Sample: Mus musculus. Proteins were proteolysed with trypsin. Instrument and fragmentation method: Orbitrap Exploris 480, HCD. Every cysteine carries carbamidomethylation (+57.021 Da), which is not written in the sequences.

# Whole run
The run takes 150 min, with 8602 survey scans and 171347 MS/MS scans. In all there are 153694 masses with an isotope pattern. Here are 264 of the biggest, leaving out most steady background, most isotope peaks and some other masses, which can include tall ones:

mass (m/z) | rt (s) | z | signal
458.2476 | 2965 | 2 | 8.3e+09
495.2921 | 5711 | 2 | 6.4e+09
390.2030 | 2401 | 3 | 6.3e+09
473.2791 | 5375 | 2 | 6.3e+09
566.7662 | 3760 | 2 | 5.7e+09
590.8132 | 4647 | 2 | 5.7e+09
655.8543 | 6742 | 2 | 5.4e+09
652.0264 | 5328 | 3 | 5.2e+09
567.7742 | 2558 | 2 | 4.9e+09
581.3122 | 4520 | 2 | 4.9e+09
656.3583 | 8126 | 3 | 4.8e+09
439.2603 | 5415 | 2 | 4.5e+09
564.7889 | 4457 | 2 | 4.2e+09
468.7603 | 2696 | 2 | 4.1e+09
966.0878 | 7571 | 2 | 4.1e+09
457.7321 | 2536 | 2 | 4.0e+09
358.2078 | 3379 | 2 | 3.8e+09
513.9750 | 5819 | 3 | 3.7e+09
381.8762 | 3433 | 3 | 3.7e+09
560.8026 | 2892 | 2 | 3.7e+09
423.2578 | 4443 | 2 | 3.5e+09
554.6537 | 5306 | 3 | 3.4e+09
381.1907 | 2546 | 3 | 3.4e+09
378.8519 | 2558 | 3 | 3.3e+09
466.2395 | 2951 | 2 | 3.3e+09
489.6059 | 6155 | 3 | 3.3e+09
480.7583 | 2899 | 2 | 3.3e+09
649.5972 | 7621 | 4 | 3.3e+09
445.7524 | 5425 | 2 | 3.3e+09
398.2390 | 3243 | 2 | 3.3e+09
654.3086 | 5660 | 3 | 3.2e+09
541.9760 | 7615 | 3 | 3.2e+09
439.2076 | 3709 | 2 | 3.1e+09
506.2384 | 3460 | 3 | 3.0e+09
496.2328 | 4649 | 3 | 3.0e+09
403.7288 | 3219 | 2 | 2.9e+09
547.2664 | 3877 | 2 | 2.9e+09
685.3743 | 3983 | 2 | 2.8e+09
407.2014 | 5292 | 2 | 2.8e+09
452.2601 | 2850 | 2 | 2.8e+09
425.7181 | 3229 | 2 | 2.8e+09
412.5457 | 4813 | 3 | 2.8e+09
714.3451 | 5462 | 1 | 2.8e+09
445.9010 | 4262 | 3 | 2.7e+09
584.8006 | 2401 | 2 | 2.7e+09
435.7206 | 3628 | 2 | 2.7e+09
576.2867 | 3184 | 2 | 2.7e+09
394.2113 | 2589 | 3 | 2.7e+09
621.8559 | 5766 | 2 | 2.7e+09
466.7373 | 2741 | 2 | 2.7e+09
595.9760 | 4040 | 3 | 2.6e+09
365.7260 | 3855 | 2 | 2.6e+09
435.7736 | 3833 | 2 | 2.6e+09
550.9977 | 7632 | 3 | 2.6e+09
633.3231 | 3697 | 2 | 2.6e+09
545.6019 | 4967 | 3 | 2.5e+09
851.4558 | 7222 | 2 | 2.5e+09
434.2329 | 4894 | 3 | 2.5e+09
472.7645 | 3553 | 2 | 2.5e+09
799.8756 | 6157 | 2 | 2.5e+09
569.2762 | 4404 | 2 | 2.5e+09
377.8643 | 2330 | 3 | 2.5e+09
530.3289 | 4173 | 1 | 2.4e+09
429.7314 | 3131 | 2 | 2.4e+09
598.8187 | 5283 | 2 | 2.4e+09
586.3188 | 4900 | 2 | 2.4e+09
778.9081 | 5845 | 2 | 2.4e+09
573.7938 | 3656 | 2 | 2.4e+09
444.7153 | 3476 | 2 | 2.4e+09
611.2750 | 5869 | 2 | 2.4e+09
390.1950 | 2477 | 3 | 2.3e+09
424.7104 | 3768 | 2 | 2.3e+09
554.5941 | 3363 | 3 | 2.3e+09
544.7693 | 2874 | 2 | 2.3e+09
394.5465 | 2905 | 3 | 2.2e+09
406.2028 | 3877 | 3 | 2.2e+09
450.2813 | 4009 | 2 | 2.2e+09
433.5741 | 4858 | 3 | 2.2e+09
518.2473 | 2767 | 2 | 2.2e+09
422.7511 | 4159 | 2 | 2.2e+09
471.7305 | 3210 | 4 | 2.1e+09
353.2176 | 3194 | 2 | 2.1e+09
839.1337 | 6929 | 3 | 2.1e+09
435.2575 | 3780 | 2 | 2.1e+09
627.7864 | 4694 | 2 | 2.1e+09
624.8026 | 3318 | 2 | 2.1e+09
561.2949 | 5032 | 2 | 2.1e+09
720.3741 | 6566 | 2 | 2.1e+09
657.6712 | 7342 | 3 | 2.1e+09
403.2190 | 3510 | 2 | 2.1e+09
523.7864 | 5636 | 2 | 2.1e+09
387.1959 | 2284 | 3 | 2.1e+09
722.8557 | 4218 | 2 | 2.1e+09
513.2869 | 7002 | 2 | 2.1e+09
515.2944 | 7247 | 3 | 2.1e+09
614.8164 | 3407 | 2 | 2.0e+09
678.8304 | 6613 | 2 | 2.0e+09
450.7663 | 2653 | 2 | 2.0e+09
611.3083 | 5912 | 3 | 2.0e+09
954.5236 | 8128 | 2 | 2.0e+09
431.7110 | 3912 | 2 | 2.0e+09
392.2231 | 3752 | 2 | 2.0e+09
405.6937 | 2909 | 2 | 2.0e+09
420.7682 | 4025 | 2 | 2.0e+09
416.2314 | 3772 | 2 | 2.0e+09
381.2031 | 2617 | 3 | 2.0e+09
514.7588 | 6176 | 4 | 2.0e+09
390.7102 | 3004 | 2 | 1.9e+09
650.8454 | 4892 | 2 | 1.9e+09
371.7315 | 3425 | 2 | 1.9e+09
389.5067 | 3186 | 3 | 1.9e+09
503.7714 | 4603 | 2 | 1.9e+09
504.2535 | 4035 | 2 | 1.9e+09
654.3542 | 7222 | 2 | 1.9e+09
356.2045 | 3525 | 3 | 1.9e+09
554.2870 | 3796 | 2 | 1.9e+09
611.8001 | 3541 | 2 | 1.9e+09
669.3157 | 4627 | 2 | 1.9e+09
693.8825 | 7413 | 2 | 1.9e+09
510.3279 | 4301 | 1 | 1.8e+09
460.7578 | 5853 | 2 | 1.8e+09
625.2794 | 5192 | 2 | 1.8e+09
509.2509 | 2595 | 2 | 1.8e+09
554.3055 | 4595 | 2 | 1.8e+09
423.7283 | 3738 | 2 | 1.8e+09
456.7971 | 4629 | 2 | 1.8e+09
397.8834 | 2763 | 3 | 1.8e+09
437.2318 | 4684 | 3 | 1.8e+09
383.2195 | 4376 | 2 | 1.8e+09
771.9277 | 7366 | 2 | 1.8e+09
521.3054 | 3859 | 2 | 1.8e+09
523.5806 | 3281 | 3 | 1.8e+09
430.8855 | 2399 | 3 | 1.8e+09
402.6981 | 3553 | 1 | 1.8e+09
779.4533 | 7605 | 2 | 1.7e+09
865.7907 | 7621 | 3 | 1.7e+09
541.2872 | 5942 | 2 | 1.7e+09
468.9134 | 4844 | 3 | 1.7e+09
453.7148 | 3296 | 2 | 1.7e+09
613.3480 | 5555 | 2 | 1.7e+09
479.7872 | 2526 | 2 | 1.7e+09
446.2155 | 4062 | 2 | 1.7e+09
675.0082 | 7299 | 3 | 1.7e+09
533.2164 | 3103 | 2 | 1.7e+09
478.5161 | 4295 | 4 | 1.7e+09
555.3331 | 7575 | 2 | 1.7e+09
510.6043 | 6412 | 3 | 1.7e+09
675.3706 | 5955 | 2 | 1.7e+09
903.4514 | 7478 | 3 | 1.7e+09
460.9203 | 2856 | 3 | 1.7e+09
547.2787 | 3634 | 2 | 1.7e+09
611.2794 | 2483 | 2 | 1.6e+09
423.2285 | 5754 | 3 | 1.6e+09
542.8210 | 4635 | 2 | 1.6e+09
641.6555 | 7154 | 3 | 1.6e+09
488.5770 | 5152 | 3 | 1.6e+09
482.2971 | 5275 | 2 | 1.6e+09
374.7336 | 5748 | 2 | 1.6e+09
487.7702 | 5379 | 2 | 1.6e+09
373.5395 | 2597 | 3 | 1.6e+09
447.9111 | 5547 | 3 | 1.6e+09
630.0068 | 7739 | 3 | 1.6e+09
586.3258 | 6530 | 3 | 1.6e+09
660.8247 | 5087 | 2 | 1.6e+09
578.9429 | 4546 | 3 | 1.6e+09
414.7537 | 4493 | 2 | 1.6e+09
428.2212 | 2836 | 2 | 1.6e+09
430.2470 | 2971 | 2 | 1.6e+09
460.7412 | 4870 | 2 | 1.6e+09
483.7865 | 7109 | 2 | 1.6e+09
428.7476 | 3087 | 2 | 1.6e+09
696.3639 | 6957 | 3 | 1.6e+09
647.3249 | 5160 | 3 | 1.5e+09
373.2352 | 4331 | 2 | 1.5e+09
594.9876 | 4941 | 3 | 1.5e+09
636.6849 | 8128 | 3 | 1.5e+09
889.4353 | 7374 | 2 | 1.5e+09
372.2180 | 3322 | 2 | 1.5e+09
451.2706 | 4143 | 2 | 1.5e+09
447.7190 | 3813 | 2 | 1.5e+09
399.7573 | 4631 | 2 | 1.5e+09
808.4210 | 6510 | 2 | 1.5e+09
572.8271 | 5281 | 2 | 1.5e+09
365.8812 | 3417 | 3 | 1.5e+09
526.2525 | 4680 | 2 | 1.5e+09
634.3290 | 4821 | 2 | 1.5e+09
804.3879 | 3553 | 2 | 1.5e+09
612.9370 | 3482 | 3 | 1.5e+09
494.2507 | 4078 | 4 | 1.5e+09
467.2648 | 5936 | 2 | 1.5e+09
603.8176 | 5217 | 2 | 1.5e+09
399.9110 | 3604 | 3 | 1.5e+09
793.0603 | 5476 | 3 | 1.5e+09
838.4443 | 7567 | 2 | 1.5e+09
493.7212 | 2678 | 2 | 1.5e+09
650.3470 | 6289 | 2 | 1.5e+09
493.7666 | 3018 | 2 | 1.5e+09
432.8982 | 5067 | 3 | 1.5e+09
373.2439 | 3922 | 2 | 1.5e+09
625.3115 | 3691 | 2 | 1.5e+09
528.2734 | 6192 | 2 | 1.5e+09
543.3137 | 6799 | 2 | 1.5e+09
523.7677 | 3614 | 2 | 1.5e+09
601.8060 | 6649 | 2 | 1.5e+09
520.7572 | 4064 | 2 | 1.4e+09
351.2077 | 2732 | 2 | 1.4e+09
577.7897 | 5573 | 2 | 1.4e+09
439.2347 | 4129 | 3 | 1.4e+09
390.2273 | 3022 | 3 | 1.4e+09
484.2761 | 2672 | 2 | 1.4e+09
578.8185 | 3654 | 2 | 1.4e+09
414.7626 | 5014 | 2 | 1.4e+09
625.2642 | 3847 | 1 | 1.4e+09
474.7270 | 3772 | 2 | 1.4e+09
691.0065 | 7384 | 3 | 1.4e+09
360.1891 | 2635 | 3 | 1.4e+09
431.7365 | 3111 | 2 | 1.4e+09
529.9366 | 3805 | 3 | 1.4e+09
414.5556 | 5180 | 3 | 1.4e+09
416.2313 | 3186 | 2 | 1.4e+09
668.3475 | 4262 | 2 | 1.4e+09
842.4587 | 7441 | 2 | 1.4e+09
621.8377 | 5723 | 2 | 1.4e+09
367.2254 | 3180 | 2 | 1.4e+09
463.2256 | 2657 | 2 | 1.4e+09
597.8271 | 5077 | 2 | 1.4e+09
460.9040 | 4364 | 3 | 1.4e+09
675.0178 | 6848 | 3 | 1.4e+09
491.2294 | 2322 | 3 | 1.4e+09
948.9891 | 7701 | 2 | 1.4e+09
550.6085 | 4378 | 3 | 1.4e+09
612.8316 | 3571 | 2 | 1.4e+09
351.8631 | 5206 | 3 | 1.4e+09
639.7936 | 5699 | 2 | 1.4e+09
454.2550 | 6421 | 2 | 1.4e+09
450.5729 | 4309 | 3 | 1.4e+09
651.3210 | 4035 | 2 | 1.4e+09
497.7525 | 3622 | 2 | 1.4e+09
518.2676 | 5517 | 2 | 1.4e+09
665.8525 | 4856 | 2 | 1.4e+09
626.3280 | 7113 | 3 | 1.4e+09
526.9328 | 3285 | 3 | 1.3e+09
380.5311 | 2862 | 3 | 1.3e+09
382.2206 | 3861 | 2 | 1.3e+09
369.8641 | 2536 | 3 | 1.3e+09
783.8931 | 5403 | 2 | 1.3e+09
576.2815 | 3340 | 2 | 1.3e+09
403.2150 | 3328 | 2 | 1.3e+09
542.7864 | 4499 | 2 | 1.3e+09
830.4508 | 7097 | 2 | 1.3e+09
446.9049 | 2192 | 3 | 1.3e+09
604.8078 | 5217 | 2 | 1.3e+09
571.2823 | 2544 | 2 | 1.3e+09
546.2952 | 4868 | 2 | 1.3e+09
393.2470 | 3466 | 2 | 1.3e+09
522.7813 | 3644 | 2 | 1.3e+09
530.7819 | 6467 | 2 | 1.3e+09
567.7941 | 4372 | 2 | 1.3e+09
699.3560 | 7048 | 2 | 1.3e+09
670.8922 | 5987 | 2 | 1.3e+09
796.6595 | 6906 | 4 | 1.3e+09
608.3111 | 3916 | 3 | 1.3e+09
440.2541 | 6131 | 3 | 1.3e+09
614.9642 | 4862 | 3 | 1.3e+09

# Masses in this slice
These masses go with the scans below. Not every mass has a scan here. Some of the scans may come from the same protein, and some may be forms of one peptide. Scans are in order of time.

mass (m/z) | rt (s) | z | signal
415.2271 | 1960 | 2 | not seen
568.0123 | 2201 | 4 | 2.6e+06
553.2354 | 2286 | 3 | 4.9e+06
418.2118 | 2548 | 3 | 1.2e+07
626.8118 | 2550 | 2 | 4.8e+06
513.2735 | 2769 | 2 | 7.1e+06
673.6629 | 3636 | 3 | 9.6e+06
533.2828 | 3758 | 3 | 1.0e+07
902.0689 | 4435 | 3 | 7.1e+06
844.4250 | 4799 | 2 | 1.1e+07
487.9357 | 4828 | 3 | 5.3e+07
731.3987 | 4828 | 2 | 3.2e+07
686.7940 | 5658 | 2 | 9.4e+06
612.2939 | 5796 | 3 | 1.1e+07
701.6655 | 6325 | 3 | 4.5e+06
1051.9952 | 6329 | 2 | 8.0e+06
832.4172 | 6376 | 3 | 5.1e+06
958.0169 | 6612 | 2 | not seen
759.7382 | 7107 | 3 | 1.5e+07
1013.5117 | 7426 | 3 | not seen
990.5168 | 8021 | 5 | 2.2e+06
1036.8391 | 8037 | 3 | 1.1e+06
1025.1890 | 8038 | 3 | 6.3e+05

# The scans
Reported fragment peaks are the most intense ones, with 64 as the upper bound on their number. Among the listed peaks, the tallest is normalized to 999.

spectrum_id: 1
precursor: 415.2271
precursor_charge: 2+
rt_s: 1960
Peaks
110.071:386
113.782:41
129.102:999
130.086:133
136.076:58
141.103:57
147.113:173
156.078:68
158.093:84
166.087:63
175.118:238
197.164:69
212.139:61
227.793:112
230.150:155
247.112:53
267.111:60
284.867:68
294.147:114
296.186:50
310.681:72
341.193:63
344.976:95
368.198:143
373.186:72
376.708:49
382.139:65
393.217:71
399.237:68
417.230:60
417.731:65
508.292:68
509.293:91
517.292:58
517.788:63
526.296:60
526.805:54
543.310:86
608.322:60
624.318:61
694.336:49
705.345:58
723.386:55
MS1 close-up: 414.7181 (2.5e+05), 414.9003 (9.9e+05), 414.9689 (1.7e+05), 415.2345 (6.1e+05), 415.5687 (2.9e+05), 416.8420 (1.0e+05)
Interpreted peaks: none made
Best hit: none found

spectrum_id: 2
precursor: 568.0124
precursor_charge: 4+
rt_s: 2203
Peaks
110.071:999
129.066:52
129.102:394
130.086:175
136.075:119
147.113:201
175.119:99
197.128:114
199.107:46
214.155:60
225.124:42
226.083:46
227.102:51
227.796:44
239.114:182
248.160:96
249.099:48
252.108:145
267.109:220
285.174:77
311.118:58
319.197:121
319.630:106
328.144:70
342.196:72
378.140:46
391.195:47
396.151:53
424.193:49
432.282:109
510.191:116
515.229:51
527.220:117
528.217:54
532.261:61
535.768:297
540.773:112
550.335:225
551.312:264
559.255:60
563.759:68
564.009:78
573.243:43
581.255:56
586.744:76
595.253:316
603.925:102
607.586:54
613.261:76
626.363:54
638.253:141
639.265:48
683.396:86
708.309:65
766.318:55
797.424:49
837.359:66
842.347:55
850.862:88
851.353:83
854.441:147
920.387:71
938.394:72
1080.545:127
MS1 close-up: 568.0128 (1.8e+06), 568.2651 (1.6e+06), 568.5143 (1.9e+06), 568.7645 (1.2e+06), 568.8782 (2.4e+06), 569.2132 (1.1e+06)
Interpreted peaks:
- y1, 147.113
- y2, 248.160
- y3, 319.197
- y4, 432.282
- y5++, 285.174
- y6, 626.363
- y7, 683.396
- y7++, 342.196
- y8, 797.424
- y9, 854.441
- y11, 1080.545
- y11++, 540.773
- b2, 267.109
- b3, 396.151
- b4, 510.191
- b5, 638.253
- b5++, 319.630
- b6, 766.318
- b7, 837.359
- b8, 938.394
- b10++, 595.253
- b12++, 708.309
- b16++, 850.862
- b17+++, 613.261
- y1-H2O, 129.102
- y1-NH3, 130.086
- y11-NH3++, 532.261
- b2-H2O, 249.099
- b3-H2O, 378.140
- b5-NH3++, 311.118
- b8-H2O, 920.387
- b10-NH3++, 586.744
- b16-NH3++, 842.347
- a2, 239.114
- prec-NH3++++, 563.759
- int(PE-CO), 199.107
- int(PE), 227.102
- int(HN), 252.108
- int(ATHN), 424.193
- H immonium, 110.071
- prec-NH3++++ 13C, 564.009
Best hit: HEENQQATHNPEGNGGHLATK (prob. 0.99)
Protein: Biorientation of chromosomes in cell division protein 1-like 1 (Bod1l, E9Q6J5)

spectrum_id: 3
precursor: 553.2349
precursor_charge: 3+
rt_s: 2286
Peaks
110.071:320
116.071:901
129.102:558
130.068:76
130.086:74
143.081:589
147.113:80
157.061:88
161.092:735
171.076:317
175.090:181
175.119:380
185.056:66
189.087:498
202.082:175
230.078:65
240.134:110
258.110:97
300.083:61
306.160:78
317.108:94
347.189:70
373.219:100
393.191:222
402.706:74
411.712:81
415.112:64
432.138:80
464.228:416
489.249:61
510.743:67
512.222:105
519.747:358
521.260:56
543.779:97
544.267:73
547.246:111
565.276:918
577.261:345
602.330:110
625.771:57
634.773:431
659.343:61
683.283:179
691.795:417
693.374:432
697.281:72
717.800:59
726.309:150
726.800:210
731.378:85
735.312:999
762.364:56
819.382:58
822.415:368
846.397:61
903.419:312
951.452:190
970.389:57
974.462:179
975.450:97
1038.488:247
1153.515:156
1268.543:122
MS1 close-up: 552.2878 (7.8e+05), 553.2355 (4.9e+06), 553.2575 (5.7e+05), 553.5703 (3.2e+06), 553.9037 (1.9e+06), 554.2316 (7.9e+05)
Interpreted peaks:
- y1, 175.119
- y2, 306.160
- y3, 393.191
- y4, 464.228
- y5, 565.276
- y6, 693.374
- y6++, 347.189
- y7, 822.415
- y7++, 411.712
- y8, 951.452
- y9, 1038.488
- y9++, 519.747
- y10, 1153.515
- y10++, 577.261
- y11, 1268.543
- y11++, 634.773
- y12++, 691.795
- y13++, 735.312
- b2, 189.087
- y7-H2O++, 402.706
- y9-H2O++, 510.743
- y11-H2O++, 625.771
- y12-NH3++, 683.283
- y13-H2O++, 726.309
- y13-NH3++, 726.800
- b2-H2O, 171.076
- b3-H2O, 258.110
- a2, 161.092
- int(SN), 202.082
- int(ND), 230.078
- int(SND), 317.108
- int(SNDD), 432.138
Best hit: STSNDDSEEKTASMR (prob. 0.99)
Protein: Biorientation of chromosomes in cell division protein 1-like 1 (Bod1l, E9Q6J5)

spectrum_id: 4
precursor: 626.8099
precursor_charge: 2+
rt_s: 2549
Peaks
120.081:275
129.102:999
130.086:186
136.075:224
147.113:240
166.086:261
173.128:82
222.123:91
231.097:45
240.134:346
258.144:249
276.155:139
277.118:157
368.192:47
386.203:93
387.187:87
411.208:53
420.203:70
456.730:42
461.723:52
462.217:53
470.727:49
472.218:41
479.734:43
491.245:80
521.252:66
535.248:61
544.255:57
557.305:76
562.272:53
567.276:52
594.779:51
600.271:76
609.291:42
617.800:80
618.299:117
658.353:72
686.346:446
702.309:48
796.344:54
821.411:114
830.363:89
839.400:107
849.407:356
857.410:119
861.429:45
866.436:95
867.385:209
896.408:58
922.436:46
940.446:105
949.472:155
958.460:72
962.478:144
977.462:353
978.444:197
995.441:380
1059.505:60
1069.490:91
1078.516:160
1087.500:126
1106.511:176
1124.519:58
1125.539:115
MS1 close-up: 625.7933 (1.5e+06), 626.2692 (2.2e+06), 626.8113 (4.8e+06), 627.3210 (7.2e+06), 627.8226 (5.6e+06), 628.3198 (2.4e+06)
Interpreted peaks:
- y1, 147.113
- y2, 276.155
- y4, 567.276
- b5, 557.305
- b6, 686.346
- b7, 849.407
- b8, 977.462
- b9, 1106.511
- y1-H2O, 129.102
- y1-NH3, 130.086
- y2-H2O, 258.144
- y3-H2O, 386.203
- y3-NH3, 387.187
- a2, 173.128
- a6, 658.353
- a7, 821.411
- a8, 949.472
- a9, 1078.516
- prec-H2O++, 617.800
- prec-NH3++, 618.299
- Y immonium, 136.075
Best hit: SLRAEEYQEK (prob. 0.99)
Protein: N-terminal kinase-like protein (Scyl1, Q9EQC5)
Probably co-isolated: EKQAREDTEF/2 at m/z 626.79, with y1 166.086, y6 796.344, b7 857.410, y7 867.385, b8 958.460, y8 995.441, b9 1087.500

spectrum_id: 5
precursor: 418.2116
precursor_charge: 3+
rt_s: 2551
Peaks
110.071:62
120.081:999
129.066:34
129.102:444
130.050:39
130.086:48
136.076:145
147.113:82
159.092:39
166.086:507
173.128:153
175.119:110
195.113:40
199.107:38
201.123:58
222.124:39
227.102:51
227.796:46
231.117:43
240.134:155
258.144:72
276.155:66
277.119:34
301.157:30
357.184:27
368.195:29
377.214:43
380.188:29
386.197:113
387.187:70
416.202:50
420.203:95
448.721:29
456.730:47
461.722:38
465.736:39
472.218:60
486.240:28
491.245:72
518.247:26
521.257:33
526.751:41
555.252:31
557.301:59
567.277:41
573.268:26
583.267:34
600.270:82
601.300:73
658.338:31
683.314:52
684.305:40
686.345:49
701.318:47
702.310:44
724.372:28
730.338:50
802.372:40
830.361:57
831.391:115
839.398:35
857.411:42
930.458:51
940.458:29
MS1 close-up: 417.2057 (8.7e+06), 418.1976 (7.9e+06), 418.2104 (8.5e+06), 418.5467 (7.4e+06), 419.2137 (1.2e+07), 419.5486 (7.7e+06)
Same neutral mass as scan 4, at another charge and at about the same time. Recurring here: scan 4's b5, b6, y1, y2 and y4.
Interpreted peaks:
- y1, 147.113
- y2, 276.155
- y4, 567.277
- y8++, 526.751
- b2, 201.123
- b5, 557.301
- b6, 686.345
- y1-H2O, 129.102
- y1-NH3, 130.086
- y2-H2O, 258.144
- y3-NH3, 387.187
- y8-NH3++, 518.247
- b7-H2O, 831.391
- b7-H2O++, 416.202
- a2, 173.128
- Y immonium, 136.076
Best hit: SLRAEEYQEK (prob. 0.98)
Protein: N-terminal kinase-like protein (Scyl1, Q9EQC5)

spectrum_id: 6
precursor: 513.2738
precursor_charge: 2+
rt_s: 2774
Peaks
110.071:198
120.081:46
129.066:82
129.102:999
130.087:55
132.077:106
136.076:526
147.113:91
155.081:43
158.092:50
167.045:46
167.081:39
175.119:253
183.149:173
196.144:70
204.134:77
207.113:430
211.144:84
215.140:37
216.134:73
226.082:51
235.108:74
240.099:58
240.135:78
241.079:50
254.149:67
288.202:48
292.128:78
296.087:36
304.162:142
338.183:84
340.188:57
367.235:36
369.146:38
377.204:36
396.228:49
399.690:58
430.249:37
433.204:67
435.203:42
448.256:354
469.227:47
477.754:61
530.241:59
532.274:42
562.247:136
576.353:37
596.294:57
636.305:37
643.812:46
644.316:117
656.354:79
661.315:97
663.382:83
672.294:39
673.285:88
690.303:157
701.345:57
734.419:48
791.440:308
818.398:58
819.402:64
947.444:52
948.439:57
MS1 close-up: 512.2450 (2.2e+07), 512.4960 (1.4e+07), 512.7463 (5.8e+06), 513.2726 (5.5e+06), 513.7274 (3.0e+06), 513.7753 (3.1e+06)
Interpreted peaks:
- y1, 147.113
- y2, 204.134
- y4, 448.256
- y5, 576.353
- y6, 663.382
- y7, 734.419
- y8, 791.440
- y8++, 396.228
- y9++, 477.754
- b2, 235.108
- b3, 292.128
- y1-H2O, 129.102
- y1-NH3, 130.087
- a2, 207.113
- F immonium, 120.081
- Y immonium, 136.076
Best hit: AYGASKPFGK (prob. 0.99)
Protein: Replication protein A 70 kDa DNA-binding subunit (Rpa1, Q8VEE4)

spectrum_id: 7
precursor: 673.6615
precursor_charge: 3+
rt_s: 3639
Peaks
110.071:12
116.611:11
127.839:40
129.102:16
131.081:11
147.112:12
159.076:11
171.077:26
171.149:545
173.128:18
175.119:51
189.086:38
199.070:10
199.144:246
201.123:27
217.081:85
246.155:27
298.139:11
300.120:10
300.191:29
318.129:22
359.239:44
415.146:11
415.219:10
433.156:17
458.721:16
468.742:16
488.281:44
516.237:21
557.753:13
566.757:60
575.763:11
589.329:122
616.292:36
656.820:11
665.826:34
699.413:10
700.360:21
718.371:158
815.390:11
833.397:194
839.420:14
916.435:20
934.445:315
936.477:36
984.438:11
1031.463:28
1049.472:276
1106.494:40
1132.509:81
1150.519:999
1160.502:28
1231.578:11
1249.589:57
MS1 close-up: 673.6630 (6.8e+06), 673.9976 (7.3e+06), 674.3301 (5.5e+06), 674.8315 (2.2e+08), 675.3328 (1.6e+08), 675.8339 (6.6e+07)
Interpreted peaks:
- y1, 147.112
- y7, 839.420
- y8, 936.477
- y8++, 468.742
- b2, 159.076
- b10, 984.438
- y1-H2O, 129.102
- a2, 131.081
- H immonium, 110.071
Best hit: ASTSLANHSDVPNQYSTVK (prob. 0.90)
Protein: Biorientation of chromosomes in cell division protein 1-like 1 (Bod1l, E9Q6J5)

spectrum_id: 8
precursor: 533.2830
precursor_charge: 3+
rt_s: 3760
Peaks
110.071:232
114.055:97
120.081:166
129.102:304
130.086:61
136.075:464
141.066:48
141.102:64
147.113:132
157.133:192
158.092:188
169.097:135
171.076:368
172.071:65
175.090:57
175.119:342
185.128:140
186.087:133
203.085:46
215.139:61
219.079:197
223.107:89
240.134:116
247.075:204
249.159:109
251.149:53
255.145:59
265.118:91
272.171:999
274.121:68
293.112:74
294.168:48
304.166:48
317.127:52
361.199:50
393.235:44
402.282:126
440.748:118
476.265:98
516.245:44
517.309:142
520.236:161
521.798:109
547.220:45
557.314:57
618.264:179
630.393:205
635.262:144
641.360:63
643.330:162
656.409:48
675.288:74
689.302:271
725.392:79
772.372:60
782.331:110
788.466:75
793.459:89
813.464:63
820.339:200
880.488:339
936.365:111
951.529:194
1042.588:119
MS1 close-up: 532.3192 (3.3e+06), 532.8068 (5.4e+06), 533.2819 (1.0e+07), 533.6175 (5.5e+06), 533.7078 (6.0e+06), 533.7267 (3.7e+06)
Interpreted peaks:
- y1, 147.113
- y9, 1042.588
- y9++, 521.798
- y10++, 557.314
- y12++, 641.360
- b2, 186.087
- b3, 317.127
- y1-H2O, 129.102
- y1-NH3, 130.086
- a2, 158.092
Best hit: NAMPAAPSKDQVQLK (prob. 0.90)
Protein: Protein strawberry notch homolog 1 (Sbno1, Q689Z5)

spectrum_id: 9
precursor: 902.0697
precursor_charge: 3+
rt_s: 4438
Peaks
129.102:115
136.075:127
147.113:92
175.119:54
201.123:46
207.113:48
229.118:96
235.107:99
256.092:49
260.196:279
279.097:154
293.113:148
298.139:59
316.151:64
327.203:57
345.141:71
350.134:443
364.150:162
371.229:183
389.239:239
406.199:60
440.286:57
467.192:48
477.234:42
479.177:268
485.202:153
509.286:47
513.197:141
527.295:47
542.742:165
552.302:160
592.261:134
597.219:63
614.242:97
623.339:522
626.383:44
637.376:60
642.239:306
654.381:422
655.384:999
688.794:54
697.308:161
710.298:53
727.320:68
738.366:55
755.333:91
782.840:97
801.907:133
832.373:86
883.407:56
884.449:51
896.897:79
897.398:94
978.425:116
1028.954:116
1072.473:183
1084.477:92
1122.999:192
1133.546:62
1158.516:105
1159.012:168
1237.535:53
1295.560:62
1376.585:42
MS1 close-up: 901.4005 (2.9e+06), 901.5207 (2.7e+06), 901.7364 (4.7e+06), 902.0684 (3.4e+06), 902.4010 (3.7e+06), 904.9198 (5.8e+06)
Interpreted peaks:
- y1, 175.119
- y8, 1084.477
- y8++, 542.742
- y11++, 697.308
- y13++, 782.840
- y14++, 832.373
- y15++, 896.897
- y16++, 978.425
- y17++, 1028.954
- y18++, 1072.473
- y19++, 1122.999
- y20++, 1158.516
- y22++, 1237.535
- b2, 229.118
- b3, 316.151
- y11-NH3, 1376.585
- y11-NH3++, 688.794
- b3-H2O, 298.139
- a2, 201.123
- int(DSAA), 345.141
- Y immonium, 136.075
- y15++ 13C, 897.398
- y20++ 13C, 1159.012
Best hit: IDSAATSTYEVGNPPDYRGQNCMR via the M+2 peak (prob. 0.99)
Protein: Low molecular weight phosphotyrosine protein phosphatase (Acp1, Q9D358)

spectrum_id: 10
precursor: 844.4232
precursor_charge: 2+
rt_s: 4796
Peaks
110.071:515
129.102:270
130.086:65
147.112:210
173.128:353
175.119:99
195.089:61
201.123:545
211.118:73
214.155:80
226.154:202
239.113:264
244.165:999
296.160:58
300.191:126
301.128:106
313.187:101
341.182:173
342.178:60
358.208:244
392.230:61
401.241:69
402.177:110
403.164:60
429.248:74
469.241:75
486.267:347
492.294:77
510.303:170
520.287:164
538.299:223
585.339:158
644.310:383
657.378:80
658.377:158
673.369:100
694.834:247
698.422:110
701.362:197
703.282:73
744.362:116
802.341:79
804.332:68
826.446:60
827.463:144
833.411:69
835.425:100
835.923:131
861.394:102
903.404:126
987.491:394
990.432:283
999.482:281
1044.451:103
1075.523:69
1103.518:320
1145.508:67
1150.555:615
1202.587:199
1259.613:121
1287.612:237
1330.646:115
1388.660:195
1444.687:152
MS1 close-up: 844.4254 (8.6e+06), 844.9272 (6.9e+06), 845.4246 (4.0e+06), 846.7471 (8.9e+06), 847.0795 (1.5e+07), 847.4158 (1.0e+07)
Interpreted peaks:
- y1, 147.112
- y2, 244.165
- y3, 358.208
- y4, 429.248
- y5, 486.267
- y6, 585.339
- y7, 698.422
- y8, 827.463
- y9, 987.491
- y10, 1150.555
- y11, 1287.612
- y11++, 644.310
- y12, 1388.660
- y12++, 694.834
- y13++, 744.362
- b2, 201.123
- b3, 300.191
- b4, 401.241
- b5, 538.299
- b6, 701.362
- b7, 861.394
- b8, 990.432
- b9, 1103.518
- b10, 1202.587
- b11, 1259.613
- b12, 1330.646
- b13, 1444.687
- y1-H2O, 129.102
- y1-NH3, 130.086
- y2-H2O, 226.154
- y3-NH3, 341.182
- y5-NH3, 469.241
- b5-H2O, 520.287
- a2, 173.128
- a5, 510.303
- a6, 673.369
- a9, 1075.523
- prec-H2O++, 835.425
- int(TH-CO), 211.118
- int(TH), 239.113
- int(HY), 301.128
- int(VGAN), 342.178
- int(THY), 402.177
- int(CEL), 403.164
- H immonium, 110.071
- prec-H2O++ 13C, 835.923
Best hit: SLVTHYCELVGANPK (prob. 0.99)
Protein: N-terminal kinase-like protein (Scyl1, Q9EQC5)

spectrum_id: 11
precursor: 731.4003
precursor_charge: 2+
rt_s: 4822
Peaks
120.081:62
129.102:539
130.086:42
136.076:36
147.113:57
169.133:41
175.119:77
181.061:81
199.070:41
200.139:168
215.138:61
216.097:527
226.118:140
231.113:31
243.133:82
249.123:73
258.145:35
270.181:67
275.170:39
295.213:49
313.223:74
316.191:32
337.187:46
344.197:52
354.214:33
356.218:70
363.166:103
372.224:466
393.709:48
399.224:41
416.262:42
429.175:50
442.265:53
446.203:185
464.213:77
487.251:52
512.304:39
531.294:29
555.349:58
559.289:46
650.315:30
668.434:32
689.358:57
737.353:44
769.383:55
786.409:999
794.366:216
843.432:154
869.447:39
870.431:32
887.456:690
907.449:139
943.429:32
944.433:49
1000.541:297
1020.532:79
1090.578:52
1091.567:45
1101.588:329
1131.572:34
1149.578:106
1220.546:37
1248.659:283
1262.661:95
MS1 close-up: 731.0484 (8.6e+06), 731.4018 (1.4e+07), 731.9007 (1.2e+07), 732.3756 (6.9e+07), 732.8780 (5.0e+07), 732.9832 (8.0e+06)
Interpreted peaks:
- y1, 147.113
- y2, 275.170
- y3, 372.224
- y4, 487.251
- y5, 650.315
- y7, 794.366
- y8, 907.449
- y9, 1020.532
- y10, 1149.578
- y11, 1262.661
- b2, 200.139
- b3, 313.223
- b4, 442.265
- b5, 555.349
- b6, 668.434
- b10, 1090.578
- y1-H2O, 129.102
- y1-NH3, 130.086
- y2-NH3, 258.145
- y3-H2O, 354.214
- y10-H2O, 1131.572
- b3-H2O, 295.213
- int(IEL), 356.218
- Y immonium, 136.076
Best hit: AKIELLGSYDPQK (prob. 0.99)
Protein: Low molecular weight phosphotyrosine protein phosphatase (Acp1, Q9D358)
Probably co-isolated: SQFTITPGSEQIR/2 at m/z 732.38, with y1 175.119, b2 216.097, b3 363.166, y3 416.262, b4 464.213, y6 689.358, y7 786.409, y8 887.456, y9 1000.541, y10 1101.588, y11 1248.659

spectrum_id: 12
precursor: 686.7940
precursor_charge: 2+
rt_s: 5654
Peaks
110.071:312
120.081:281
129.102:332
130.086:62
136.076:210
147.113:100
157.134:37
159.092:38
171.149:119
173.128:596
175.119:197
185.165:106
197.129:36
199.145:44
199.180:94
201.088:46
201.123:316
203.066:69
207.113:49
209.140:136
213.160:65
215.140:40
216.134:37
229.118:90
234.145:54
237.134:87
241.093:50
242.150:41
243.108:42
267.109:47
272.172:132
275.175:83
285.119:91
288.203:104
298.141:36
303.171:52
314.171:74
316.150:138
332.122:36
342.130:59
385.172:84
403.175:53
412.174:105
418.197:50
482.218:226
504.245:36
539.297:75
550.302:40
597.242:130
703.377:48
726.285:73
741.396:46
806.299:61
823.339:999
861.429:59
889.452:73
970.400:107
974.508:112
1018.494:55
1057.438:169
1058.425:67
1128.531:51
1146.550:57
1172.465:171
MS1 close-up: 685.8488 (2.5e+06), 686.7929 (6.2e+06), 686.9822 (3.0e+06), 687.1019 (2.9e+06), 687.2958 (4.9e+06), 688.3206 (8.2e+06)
Interpreted peaks:
- y1, 175.119
- y3, 482.218
- y4, 597.242
- y5, 726.285
- y6, 823.339
- y6++, 412.174
- y7, 970.400
- y8, 1057.438
- y9, 1172.465
- b2, 201.123
- b3, 316.150
- b3-H2O, 298.141
- b4-H2O, 385.172
- a2, 173.128
- int(DS), 203.066
- int(LD), 229.118
- int(PED), 342.130
- F immonium, 120.081
Best hit: SLDSFPEDFCR (prob. 0.99)
Protein: N-terminal kinase-like protein (Scyl1, Q9EQC5)
Probably co-isolated: LIQEWNSVDLR/2 at m/z 686.86, with y2 288.203, y6 703.377, y7 889.452, y8 1018.494, y9 1146.550

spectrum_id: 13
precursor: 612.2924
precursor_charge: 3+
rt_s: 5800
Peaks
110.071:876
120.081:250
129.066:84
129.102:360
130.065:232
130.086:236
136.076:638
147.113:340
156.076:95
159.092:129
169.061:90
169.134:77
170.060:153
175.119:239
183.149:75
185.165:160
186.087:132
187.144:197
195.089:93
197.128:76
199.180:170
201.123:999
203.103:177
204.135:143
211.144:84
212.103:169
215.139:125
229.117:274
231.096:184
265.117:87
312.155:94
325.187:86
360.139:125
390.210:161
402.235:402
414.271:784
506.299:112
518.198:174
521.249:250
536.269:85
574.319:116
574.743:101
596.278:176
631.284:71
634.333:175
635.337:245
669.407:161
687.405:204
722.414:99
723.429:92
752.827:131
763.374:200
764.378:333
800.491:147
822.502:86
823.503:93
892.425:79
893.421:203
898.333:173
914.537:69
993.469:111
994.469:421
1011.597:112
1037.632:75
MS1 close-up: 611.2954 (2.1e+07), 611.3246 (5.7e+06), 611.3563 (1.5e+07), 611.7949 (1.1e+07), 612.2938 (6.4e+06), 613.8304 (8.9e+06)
Interpreted peaks:
- y1, 147.113
- y5, 574.319
- y6, 687.405
- y7, 800.491
- b2, 195.089
- b8, 898.333
- b9++, 518.198
- b10++, 574.743
- b11++, 631.284
- b13++, 752.827
- y1-H2O, 129.102
- y1-NH3, 130.086
- H immonium, 110.071
Best hit: HGNMEEAEHLLQDAIK (prob. 0.90)
Protein: Pre-mRNA-processing factor 39 (Prpf39, Q8K2Z2)
Probably co-isolated: DITEEIMSGAR/2 at m/z 611.29, with y1 175.119, b2 229.117, y4 390.210, y5 521.249, y6 634.333, y7 763.374, y8 892.425, y9 993.469

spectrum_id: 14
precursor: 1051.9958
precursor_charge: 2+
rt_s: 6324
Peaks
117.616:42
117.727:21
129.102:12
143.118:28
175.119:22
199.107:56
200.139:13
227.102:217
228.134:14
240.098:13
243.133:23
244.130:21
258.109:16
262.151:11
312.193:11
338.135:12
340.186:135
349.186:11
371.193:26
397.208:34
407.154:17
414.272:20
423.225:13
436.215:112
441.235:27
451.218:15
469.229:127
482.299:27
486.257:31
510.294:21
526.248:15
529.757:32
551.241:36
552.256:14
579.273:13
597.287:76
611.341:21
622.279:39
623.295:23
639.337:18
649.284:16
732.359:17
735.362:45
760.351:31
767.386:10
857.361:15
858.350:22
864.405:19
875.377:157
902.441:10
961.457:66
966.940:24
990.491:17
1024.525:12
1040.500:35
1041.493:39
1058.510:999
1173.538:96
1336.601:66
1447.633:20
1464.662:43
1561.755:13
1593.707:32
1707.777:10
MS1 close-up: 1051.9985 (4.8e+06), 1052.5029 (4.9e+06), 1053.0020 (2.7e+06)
Interpreted peaks:
- y1, 175.119
- y2, 262.151
- y3, 349.186
- y4, 436.215
- y5, 551.241
- y6, 622.279
- y7, 735.362
- y8, 864.405
- y9, 961.457
- y10, 1058.510
- y10++, 529.757
- y11, 1173.538
- y12, 1336.601
- y13, 1464.662
- y14, 1593.707
- y17++, 966.940
- b4, 397.208
- b5, 510.294
- b6, 639.337
- b7, 767.386
- y10-H2O, 1040.500
- y10-NH3, 1041.493
- y13-NH3, 1447.633
- a2, 143.118
- a5, 482.299
- a6, 611.341
- int(PE-CO), 199.107
- int(PE), 227.102
- int(EQ-H2O), 240.098
- int(EL), 243.133
- int(EQ), 258.109
- int(IPE), 340.186
- int(LEQ), 371.193
- int(QYD), 407.154
- int(PELE), 469.229
- int(PELAD), 526.248
- int(PELEQ), 597.287
- int(PELEQY), 760.351
Best hit: GIPELEQYDPPELADSSSR (prob. 0.99)
Protein: N-terminal kinase-like protein (Scyl1, Q9EQC5)

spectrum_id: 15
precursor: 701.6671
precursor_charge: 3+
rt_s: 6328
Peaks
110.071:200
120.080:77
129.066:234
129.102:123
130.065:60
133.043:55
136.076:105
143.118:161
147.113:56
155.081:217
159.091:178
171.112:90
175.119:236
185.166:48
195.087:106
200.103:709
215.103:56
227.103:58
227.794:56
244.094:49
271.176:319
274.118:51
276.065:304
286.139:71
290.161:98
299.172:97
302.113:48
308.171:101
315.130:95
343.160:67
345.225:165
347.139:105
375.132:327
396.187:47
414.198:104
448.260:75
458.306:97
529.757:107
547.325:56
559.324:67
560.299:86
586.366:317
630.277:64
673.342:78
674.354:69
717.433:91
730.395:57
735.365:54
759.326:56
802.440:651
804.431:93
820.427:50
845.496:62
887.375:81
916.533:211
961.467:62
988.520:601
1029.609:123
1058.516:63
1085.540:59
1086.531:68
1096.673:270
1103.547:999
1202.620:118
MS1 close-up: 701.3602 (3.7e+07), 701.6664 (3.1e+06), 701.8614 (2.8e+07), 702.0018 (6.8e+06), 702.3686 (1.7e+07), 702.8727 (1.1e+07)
The same neutral mass as scan 14, at another charge and at about the same time. The peaks in common include scan 14's y1, y7, y9, y10 and y10++.
Interpreted peaks:
- y1, 175.119
- y7, 735.365
- y9, 961.467
- y10, 1058.516
- y10++, 529.757
- b2, 171.112
- a2, 143.118
- Y immonium, 136.076
Best hit: GIPELEQYDPPELADSSSR (prob. 0.90)
Protein: N-terminal kinase-like protein (Scyl1, Q9EQC5)
Probably co-isolated: AGAVDWTDQLGLR/2 at m/z 701.36, with b2 129.066, b3 200.103, b4 299.172, y3 345.225, b5 414.198, y4 458.306, y5 586.366, y7 802.440, y8 988.520, y9 1103.547, y10 1202.620

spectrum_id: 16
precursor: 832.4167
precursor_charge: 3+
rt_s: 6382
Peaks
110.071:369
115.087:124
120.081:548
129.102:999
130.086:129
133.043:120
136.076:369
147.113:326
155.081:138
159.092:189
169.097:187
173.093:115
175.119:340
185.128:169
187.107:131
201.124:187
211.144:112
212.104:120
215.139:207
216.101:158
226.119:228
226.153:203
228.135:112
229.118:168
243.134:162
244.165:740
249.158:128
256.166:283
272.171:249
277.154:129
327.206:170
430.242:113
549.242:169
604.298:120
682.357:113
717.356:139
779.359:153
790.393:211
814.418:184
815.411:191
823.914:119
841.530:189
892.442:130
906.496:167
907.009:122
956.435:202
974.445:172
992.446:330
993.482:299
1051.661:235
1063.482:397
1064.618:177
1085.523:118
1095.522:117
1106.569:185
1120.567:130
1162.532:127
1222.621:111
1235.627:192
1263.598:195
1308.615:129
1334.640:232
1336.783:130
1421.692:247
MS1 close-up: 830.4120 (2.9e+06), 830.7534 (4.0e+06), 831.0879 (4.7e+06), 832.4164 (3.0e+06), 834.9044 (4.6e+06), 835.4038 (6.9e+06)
Interpreted peaks:
- y1, 175.119
- y4, 549.242
- y6, 790.393
- y8, 992.446
- y9, 1063.482
- y11, 1263.598
- y12, 1334.640
- y20++, 1120.567
- b3, 256.166
- b4, 327.206
- y8-H2O, 974.445
- b21-NH3++, 1095.522
- a2, 115.087
- Y immonium, 136.076
Best hit: AALAATLEEYKATVASDQIEMNR (prob. 0.90)
Protein: Cytospin-A (Specc1l, Q2KN98)

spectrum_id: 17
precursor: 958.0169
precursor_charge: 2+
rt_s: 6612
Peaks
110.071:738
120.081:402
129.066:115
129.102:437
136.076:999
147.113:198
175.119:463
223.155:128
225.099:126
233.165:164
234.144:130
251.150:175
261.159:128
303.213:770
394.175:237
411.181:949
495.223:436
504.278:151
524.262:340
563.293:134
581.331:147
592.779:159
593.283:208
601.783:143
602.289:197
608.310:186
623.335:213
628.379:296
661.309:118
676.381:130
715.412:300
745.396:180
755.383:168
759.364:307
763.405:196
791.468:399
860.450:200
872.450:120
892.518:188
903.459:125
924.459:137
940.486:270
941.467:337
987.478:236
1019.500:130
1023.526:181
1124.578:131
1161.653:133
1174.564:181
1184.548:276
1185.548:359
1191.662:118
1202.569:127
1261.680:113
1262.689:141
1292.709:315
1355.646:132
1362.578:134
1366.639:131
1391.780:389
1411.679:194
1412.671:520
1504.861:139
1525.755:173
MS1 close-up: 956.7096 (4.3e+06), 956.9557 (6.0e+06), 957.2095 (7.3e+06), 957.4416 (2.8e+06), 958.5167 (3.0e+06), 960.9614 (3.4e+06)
Interpreted peaks:
- y1, 147.113
- y5, 581.331
- y7, 791.468
- y8, 892.518
- y11, 1191.662
- y12, 1292.709
- y13, 1391.780
- y14, 1504.861
- b3, 411.181
- b4, 524.262
- b5, 623.335
- b8, 924.459
- b9, 1023.526
- b10, 1124.578
- y1-H2O, 129.102
- H immonium, 110.071
- Y immonium, 136.076
Best hit: CLHIVTEAVTPLGTYLK (prob. 0.99)
Protein: N-terminal kinase-like protein (Scyl1, Q9EQC5)
Probably co-isolated: RLDSTGELDNTYIFYTSDNGYHTGQFSLPIDKR/4 at m/z 956.71, with y1 175.119, y2 303.213, y5 628.379, b7 759.364, b8 872.450, b9 987.478, b11 1202.569

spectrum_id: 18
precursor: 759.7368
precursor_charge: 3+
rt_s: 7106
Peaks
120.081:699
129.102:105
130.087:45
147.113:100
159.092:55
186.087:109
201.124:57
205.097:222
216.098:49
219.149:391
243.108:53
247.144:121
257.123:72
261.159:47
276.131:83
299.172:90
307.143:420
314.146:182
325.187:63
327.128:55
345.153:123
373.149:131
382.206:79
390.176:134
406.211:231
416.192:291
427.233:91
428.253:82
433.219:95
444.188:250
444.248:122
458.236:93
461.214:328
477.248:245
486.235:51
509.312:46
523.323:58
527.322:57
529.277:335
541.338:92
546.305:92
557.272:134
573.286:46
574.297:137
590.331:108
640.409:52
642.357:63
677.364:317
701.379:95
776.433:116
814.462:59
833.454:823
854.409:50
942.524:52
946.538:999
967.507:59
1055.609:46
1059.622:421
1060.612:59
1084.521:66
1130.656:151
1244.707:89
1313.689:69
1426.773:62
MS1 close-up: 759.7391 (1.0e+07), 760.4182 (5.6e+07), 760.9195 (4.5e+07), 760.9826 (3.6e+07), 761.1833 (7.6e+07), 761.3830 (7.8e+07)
Interpreted peaks:
- y1, 147.113
- y4, 444.248
- y5, 573.286
- y6, 701.379
- y7, 814.462
- y8, 942.524
- y9, 1055.609
- y11, 1313.689
- y12, 1426.773
- b2, 247.144
- y1-H2O, 129.102
- y1-NH3, 130.087
- a2, 219.149
- F immonium, 120.081
Best hit: FVETNLFLEEIQIKEPAEK (prob. 0.99)
Protein: N-terminal kinase-like protein (Scyl1, Q9EQC5)
Probably co-isolated: FGANAILGVSLAVCK/2 at m/z 760.42, with b2 205.097, b3 276.131, y2 307.143, b4 390.176, y3 406.211, b5 461.214, y4 477.248, b6 574.297, y5 590.331, y6 677.364, y7 776.433, y8 833.454, y9 946.538, y10 1059.622, y11 1130.656, y12 1244.707

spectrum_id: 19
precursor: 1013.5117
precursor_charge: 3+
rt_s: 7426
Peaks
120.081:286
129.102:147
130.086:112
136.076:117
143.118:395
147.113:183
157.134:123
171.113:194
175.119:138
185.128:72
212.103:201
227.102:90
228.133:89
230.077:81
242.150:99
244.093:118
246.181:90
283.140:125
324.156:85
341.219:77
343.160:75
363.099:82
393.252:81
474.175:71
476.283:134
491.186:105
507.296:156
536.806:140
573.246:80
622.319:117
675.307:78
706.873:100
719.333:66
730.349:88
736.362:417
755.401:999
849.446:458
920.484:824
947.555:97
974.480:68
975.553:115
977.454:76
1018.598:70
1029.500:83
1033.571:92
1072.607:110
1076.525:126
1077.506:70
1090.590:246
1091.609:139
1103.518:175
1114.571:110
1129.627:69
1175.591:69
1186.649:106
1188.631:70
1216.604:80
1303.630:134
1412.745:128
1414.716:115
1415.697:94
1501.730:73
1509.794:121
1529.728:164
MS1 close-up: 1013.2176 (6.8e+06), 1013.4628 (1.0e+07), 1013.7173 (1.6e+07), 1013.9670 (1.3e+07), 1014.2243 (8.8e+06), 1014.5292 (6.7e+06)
Interpreted peaks:
- y1, 175.119
- y8, 975.553
- y9, 1072.607
- y9++, 536.806
- y10, 1129.627
- y11, 1186.649
- y13, 1412.745
- y13++, 706.873
- y14, 1509.794
- y14++, 755.401
- b6, 730.349
- b8, 974.480
- b9, 1103.518
- b10, 1216.604
- b11, 1303.630
- b13, 1529.728
- b5-H2O++, 283.140
- a13, 1501.730
- int(GGP), 212.103
- int(EGG), 244.093
- int(PEP), 324.156
- F immonium, 120.081
Best hit: DPVRDFPFELSPEPPEGGPPGPWILHR (prob. 0.90)
Protein: N-terminal kinase-like protein (Scyl1, Q9EQC5)
Probably co-isolated: GILGYTEDQVVSCDFNSNSHSSTFDAGAGIALNDNFVK/4 at m/z 1013.21, with y1 147.113, b2 171.113, y2 246.181, b4 341.219, y3 393.252, y4 507.296, y5 622.319, y6 736.362, y7 849.446, y8 920.484, b9 977.454, y9 1033.571, b10 1076.525, y10 1090.590, b11 1175.591

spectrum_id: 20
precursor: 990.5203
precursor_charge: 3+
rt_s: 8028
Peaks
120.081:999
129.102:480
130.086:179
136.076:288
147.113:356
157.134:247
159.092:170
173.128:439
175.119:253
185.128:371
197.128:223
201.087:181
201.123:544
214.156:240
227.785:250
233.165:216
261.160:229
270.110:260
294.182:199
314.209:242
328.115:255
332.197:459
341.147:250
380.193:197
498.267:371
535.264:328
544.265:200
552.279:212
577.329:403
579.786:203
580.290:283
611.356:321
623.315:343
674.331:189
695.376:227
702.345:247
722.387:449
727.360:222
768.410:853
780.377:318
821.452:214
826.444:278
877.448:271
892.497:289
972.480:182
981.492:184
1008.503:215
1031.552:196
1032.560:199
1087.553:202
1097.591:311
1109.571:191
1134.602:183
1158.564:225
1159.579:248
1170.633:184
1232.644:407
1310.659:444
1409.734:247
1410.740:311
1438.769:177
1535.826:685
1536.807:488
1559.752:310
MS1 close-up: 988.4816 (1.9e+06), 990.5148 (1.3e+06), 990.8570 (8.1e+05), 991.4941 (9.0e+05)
Interpreted peaks:
- y1, 175.119
- y6, 727.360
- y7, 826.444
- y10, 1097.591
- y13, 1438.769
- y14, 1535.826
- y14++, 768.410
- b2, 185.128
- b3, 332.197
- y24-NH3++, 1310.659
- a2, 157.134
- int(TIV), 314.209
- int(PFSELQ), 702.345
- F immonium, 120.081
Best hit: AIFLADPFSELQTPPLMGTIVMVQGHR via the M+1 peak (prob. 0.90)
Protein: MAD2L1-binding protein (Mad2l1bp, Q9DCX1)

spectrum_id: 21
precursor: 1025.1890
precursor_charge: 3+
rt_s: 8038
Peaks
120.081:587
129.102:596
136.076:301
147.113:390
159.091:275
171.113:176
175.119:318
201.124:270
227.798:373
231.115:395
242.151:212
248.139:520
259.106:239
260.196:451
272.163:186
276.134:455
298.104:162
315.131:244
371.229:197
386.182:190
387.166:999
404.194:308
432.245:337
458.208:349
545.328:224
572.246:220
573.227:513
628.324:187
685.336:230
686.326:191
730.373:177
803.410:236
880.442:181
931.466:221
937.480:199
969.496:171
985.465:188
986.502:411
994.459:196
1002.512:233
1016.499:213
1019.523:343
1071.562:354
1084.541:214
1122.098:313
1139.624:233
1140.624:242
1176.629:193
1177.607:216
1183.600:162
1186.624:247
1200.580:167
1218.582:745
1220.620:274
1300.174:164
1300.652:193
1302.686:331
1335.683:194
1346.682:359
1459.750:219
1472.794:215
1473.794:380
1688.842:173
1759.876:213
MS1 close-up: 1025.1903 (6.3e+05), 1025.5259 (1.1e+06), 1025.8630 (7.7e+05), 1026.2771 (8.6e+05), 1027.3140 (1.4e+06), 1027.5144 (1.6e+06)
Interpreted peaks:
- y1, 147.113
- y2, 260.196
- y4, 432.245
- y5, 545.328
- y7, 803.410
- y8, 931.466
- y9, 1002.512
- y11, 1218.582
- y12, 1346.682
- y13, 1459.750
- y13++, 730.373
- y15, 1688.842
- y16, 1759.876
- y16++, 880.442
- y18++, 986.502
- y20++, 1071.562
- y21++, 1122.098
- y24++, 1300.174
- y25++, 1335.683
- b2, 276.134
- b3, 404.194
- y1-H2O, 129.102
- y11-H2O, 1200.580
- y22-NH3++, 1177.607
- b2-NH3, 259.106
- b3-H2O, 386.182
- b3-NH3, 387.166
- b4-NH3, 458.208
- b5-H2O, 572.246
- b5-NH3, 573.227
- b6-H2O, 685.336
- b6-NH3, 686.326
- b9-H2O, 985.465
- b10-H2O, 1084.541
- b11-H2O, 1183.600
- a2, 248.139
- prec-NH3+++, 1019.523
- int(AV), 171.113
- int(LQ), 242.151
- int(QAD), 315.131
- int(TAVV), 371.229
- F immonium, 120.081
Best hit: QFQADLQTAVVIANDIKSEAQEEIGDLK (prob. 0.99)
Protein: Cytospin-A (Specc1l, Q2KN98)

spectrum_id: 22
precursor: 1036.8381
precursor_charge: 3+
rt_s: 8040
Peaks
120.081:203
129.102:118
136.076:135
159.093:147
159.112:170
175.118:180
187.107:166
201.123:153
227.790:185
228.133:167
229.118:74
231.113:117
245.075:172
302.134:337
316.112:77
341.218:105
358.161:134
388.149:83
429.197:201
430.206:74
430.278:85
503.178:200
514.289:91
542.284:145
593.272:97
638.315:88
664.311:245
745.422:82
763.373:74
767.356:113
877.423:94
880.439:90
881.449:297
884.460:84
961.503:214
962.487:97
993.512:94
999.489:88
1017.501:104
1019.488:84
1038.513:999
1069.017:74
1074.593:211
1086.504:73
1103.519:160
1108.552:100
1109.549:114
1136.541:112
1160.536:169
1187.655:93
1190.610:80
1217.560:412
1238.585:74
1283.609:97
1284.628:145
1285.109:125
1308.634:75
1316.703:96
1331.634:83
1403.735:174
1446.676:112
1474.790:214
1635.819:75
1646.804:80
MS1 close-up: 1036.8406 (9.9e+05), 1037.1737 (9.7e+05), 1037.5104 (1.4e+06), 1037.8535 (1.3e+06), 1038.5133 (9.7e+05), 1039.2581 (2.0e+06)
Interpreted peaks:
- y1, 175.118
- y5, 593.272
- y6, 664.311
- y7, 763.373
- y8, 877.423
- y10, 1103.519
- y11, 1160.536
- y12, 1217.560
- b4, 429.197
- b5, 542.284
- b12, 1308.634
- y8-H2O++, 430.206
- a5, 514.289
- int(LGG), 228.133
- int(AED), 316.112
- int(EDL), 358.161
- int(PPNTLD), 638.315
Best hit: LAEDLPPNTLDELIDELGGPENVAEMTGR (prob. 0.90)
Protein: Protein strawberry notch homolog 1 (Sbno1, Q689Z5)

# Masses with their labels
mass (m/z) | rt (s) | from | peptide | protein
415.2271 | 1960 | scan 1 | unlabelled | -
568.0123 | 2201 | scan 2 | HEENQQATHNPEGNGGHLATK | Bod1l
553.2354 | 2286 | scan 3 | STSNDDSEEKTASMR | Bod1l
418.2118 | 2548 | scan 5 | SLRAEEYQEK | Scyl1
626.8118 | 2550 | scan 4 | SLRAEEYQEK | Scyl1
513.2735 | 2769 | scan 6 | AYGASKPFGK | Rpa1
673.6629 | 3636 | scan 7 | ASTSLANHSDVPNQYSTVK | Bod1l
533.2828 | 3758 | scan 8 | NAMPAAPSKDQVQLK | Sbno1
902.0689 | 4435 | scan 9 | IDSAATSTYEVGNPPDYRGQNCMR via the M+2 peak | Acp1
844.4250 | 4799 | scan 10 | SLVTHYCELVGANPK | Scyl1
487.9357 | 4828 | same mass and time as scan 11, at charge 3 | AKIELLGSYDPQK | Acp1
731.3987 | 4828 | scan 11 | AKIELLGSYDPQK | Acp1
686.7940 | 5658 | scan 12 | SLDSFPEDFCR | Scyl1
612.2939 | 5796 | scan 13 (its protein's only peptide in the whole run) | HGNMEEAEHLLQDAIK | Prpf39 (rests on one peptide)
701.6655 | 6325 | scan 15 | GIPELEQYDPPELADSSSR | Scyl1
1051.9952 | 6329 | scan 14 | GIPELEQYDPPELADSSSR | Scyl1
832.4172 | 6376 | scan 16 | AALAATLEEYKATVASDQIEMNR | Specc1l
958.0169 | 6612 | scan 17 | CLHIVTEAVTPLGTYLK | Scyl1
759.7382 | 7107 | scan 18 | FVETNLFLEEIQIKEPAEK | Scyl1
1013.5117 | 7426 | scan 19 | DPVRDFPFELSPEPPEGGPPGPWILHR | Scyl1
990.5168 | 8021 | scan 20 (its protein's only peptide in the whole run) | AIFLADPFSELQTPPLMGTIVMVQGHR via the M+1 peak | Mad2l1bp (rests on one peptide)
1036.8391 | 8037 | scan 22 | LAEDLPPNTLDELIDELGGPENVAEMTGR | Sbno1
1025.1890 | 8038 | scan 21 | QFQADLQTAVVIANDIKSEAQEEIGDLK | Specc1l

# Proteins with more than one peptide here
- Scans 2, 3 and 7: 3 peptides of Biorientation of chromosomes in cell division protein 1-like 1 (Bod1l, E9Q6J5). These scans cover residues 1312-1330, 2302-2322 and 2865-2879 of its 3032 residues.
- Scans 4, 5, 10, 12, 14, 15, 17, 18 and 19: 7 peptides of N-terminal kinase-like protein (Scyl1, Q9EQC5). These scans cover residues 7-33, 88-104, 177-195, 235-249, 272-290, 300-310 and 340-349 of its 806 residues.
- Scans 8 and 22: 2 peptides of Protein strawberry notch homolog 1 (Sbno1, Q689Z5). These scans cover residues 139-153 and 862-890 of its 1390 residues.
- Scans 9 and 11: 2 peptides of Low molecular weight phosphotyrosine protein phosphatase (Acp1, Q9D358). These scans cover residues 42-65 and 112-124 of its 158 residues.
- Scans 16 and 21: 2 peptides of Cytospin-A (Specc1l, Q2KN98). These scans cover residues 557-579 and 749-776 of its 1118 residues.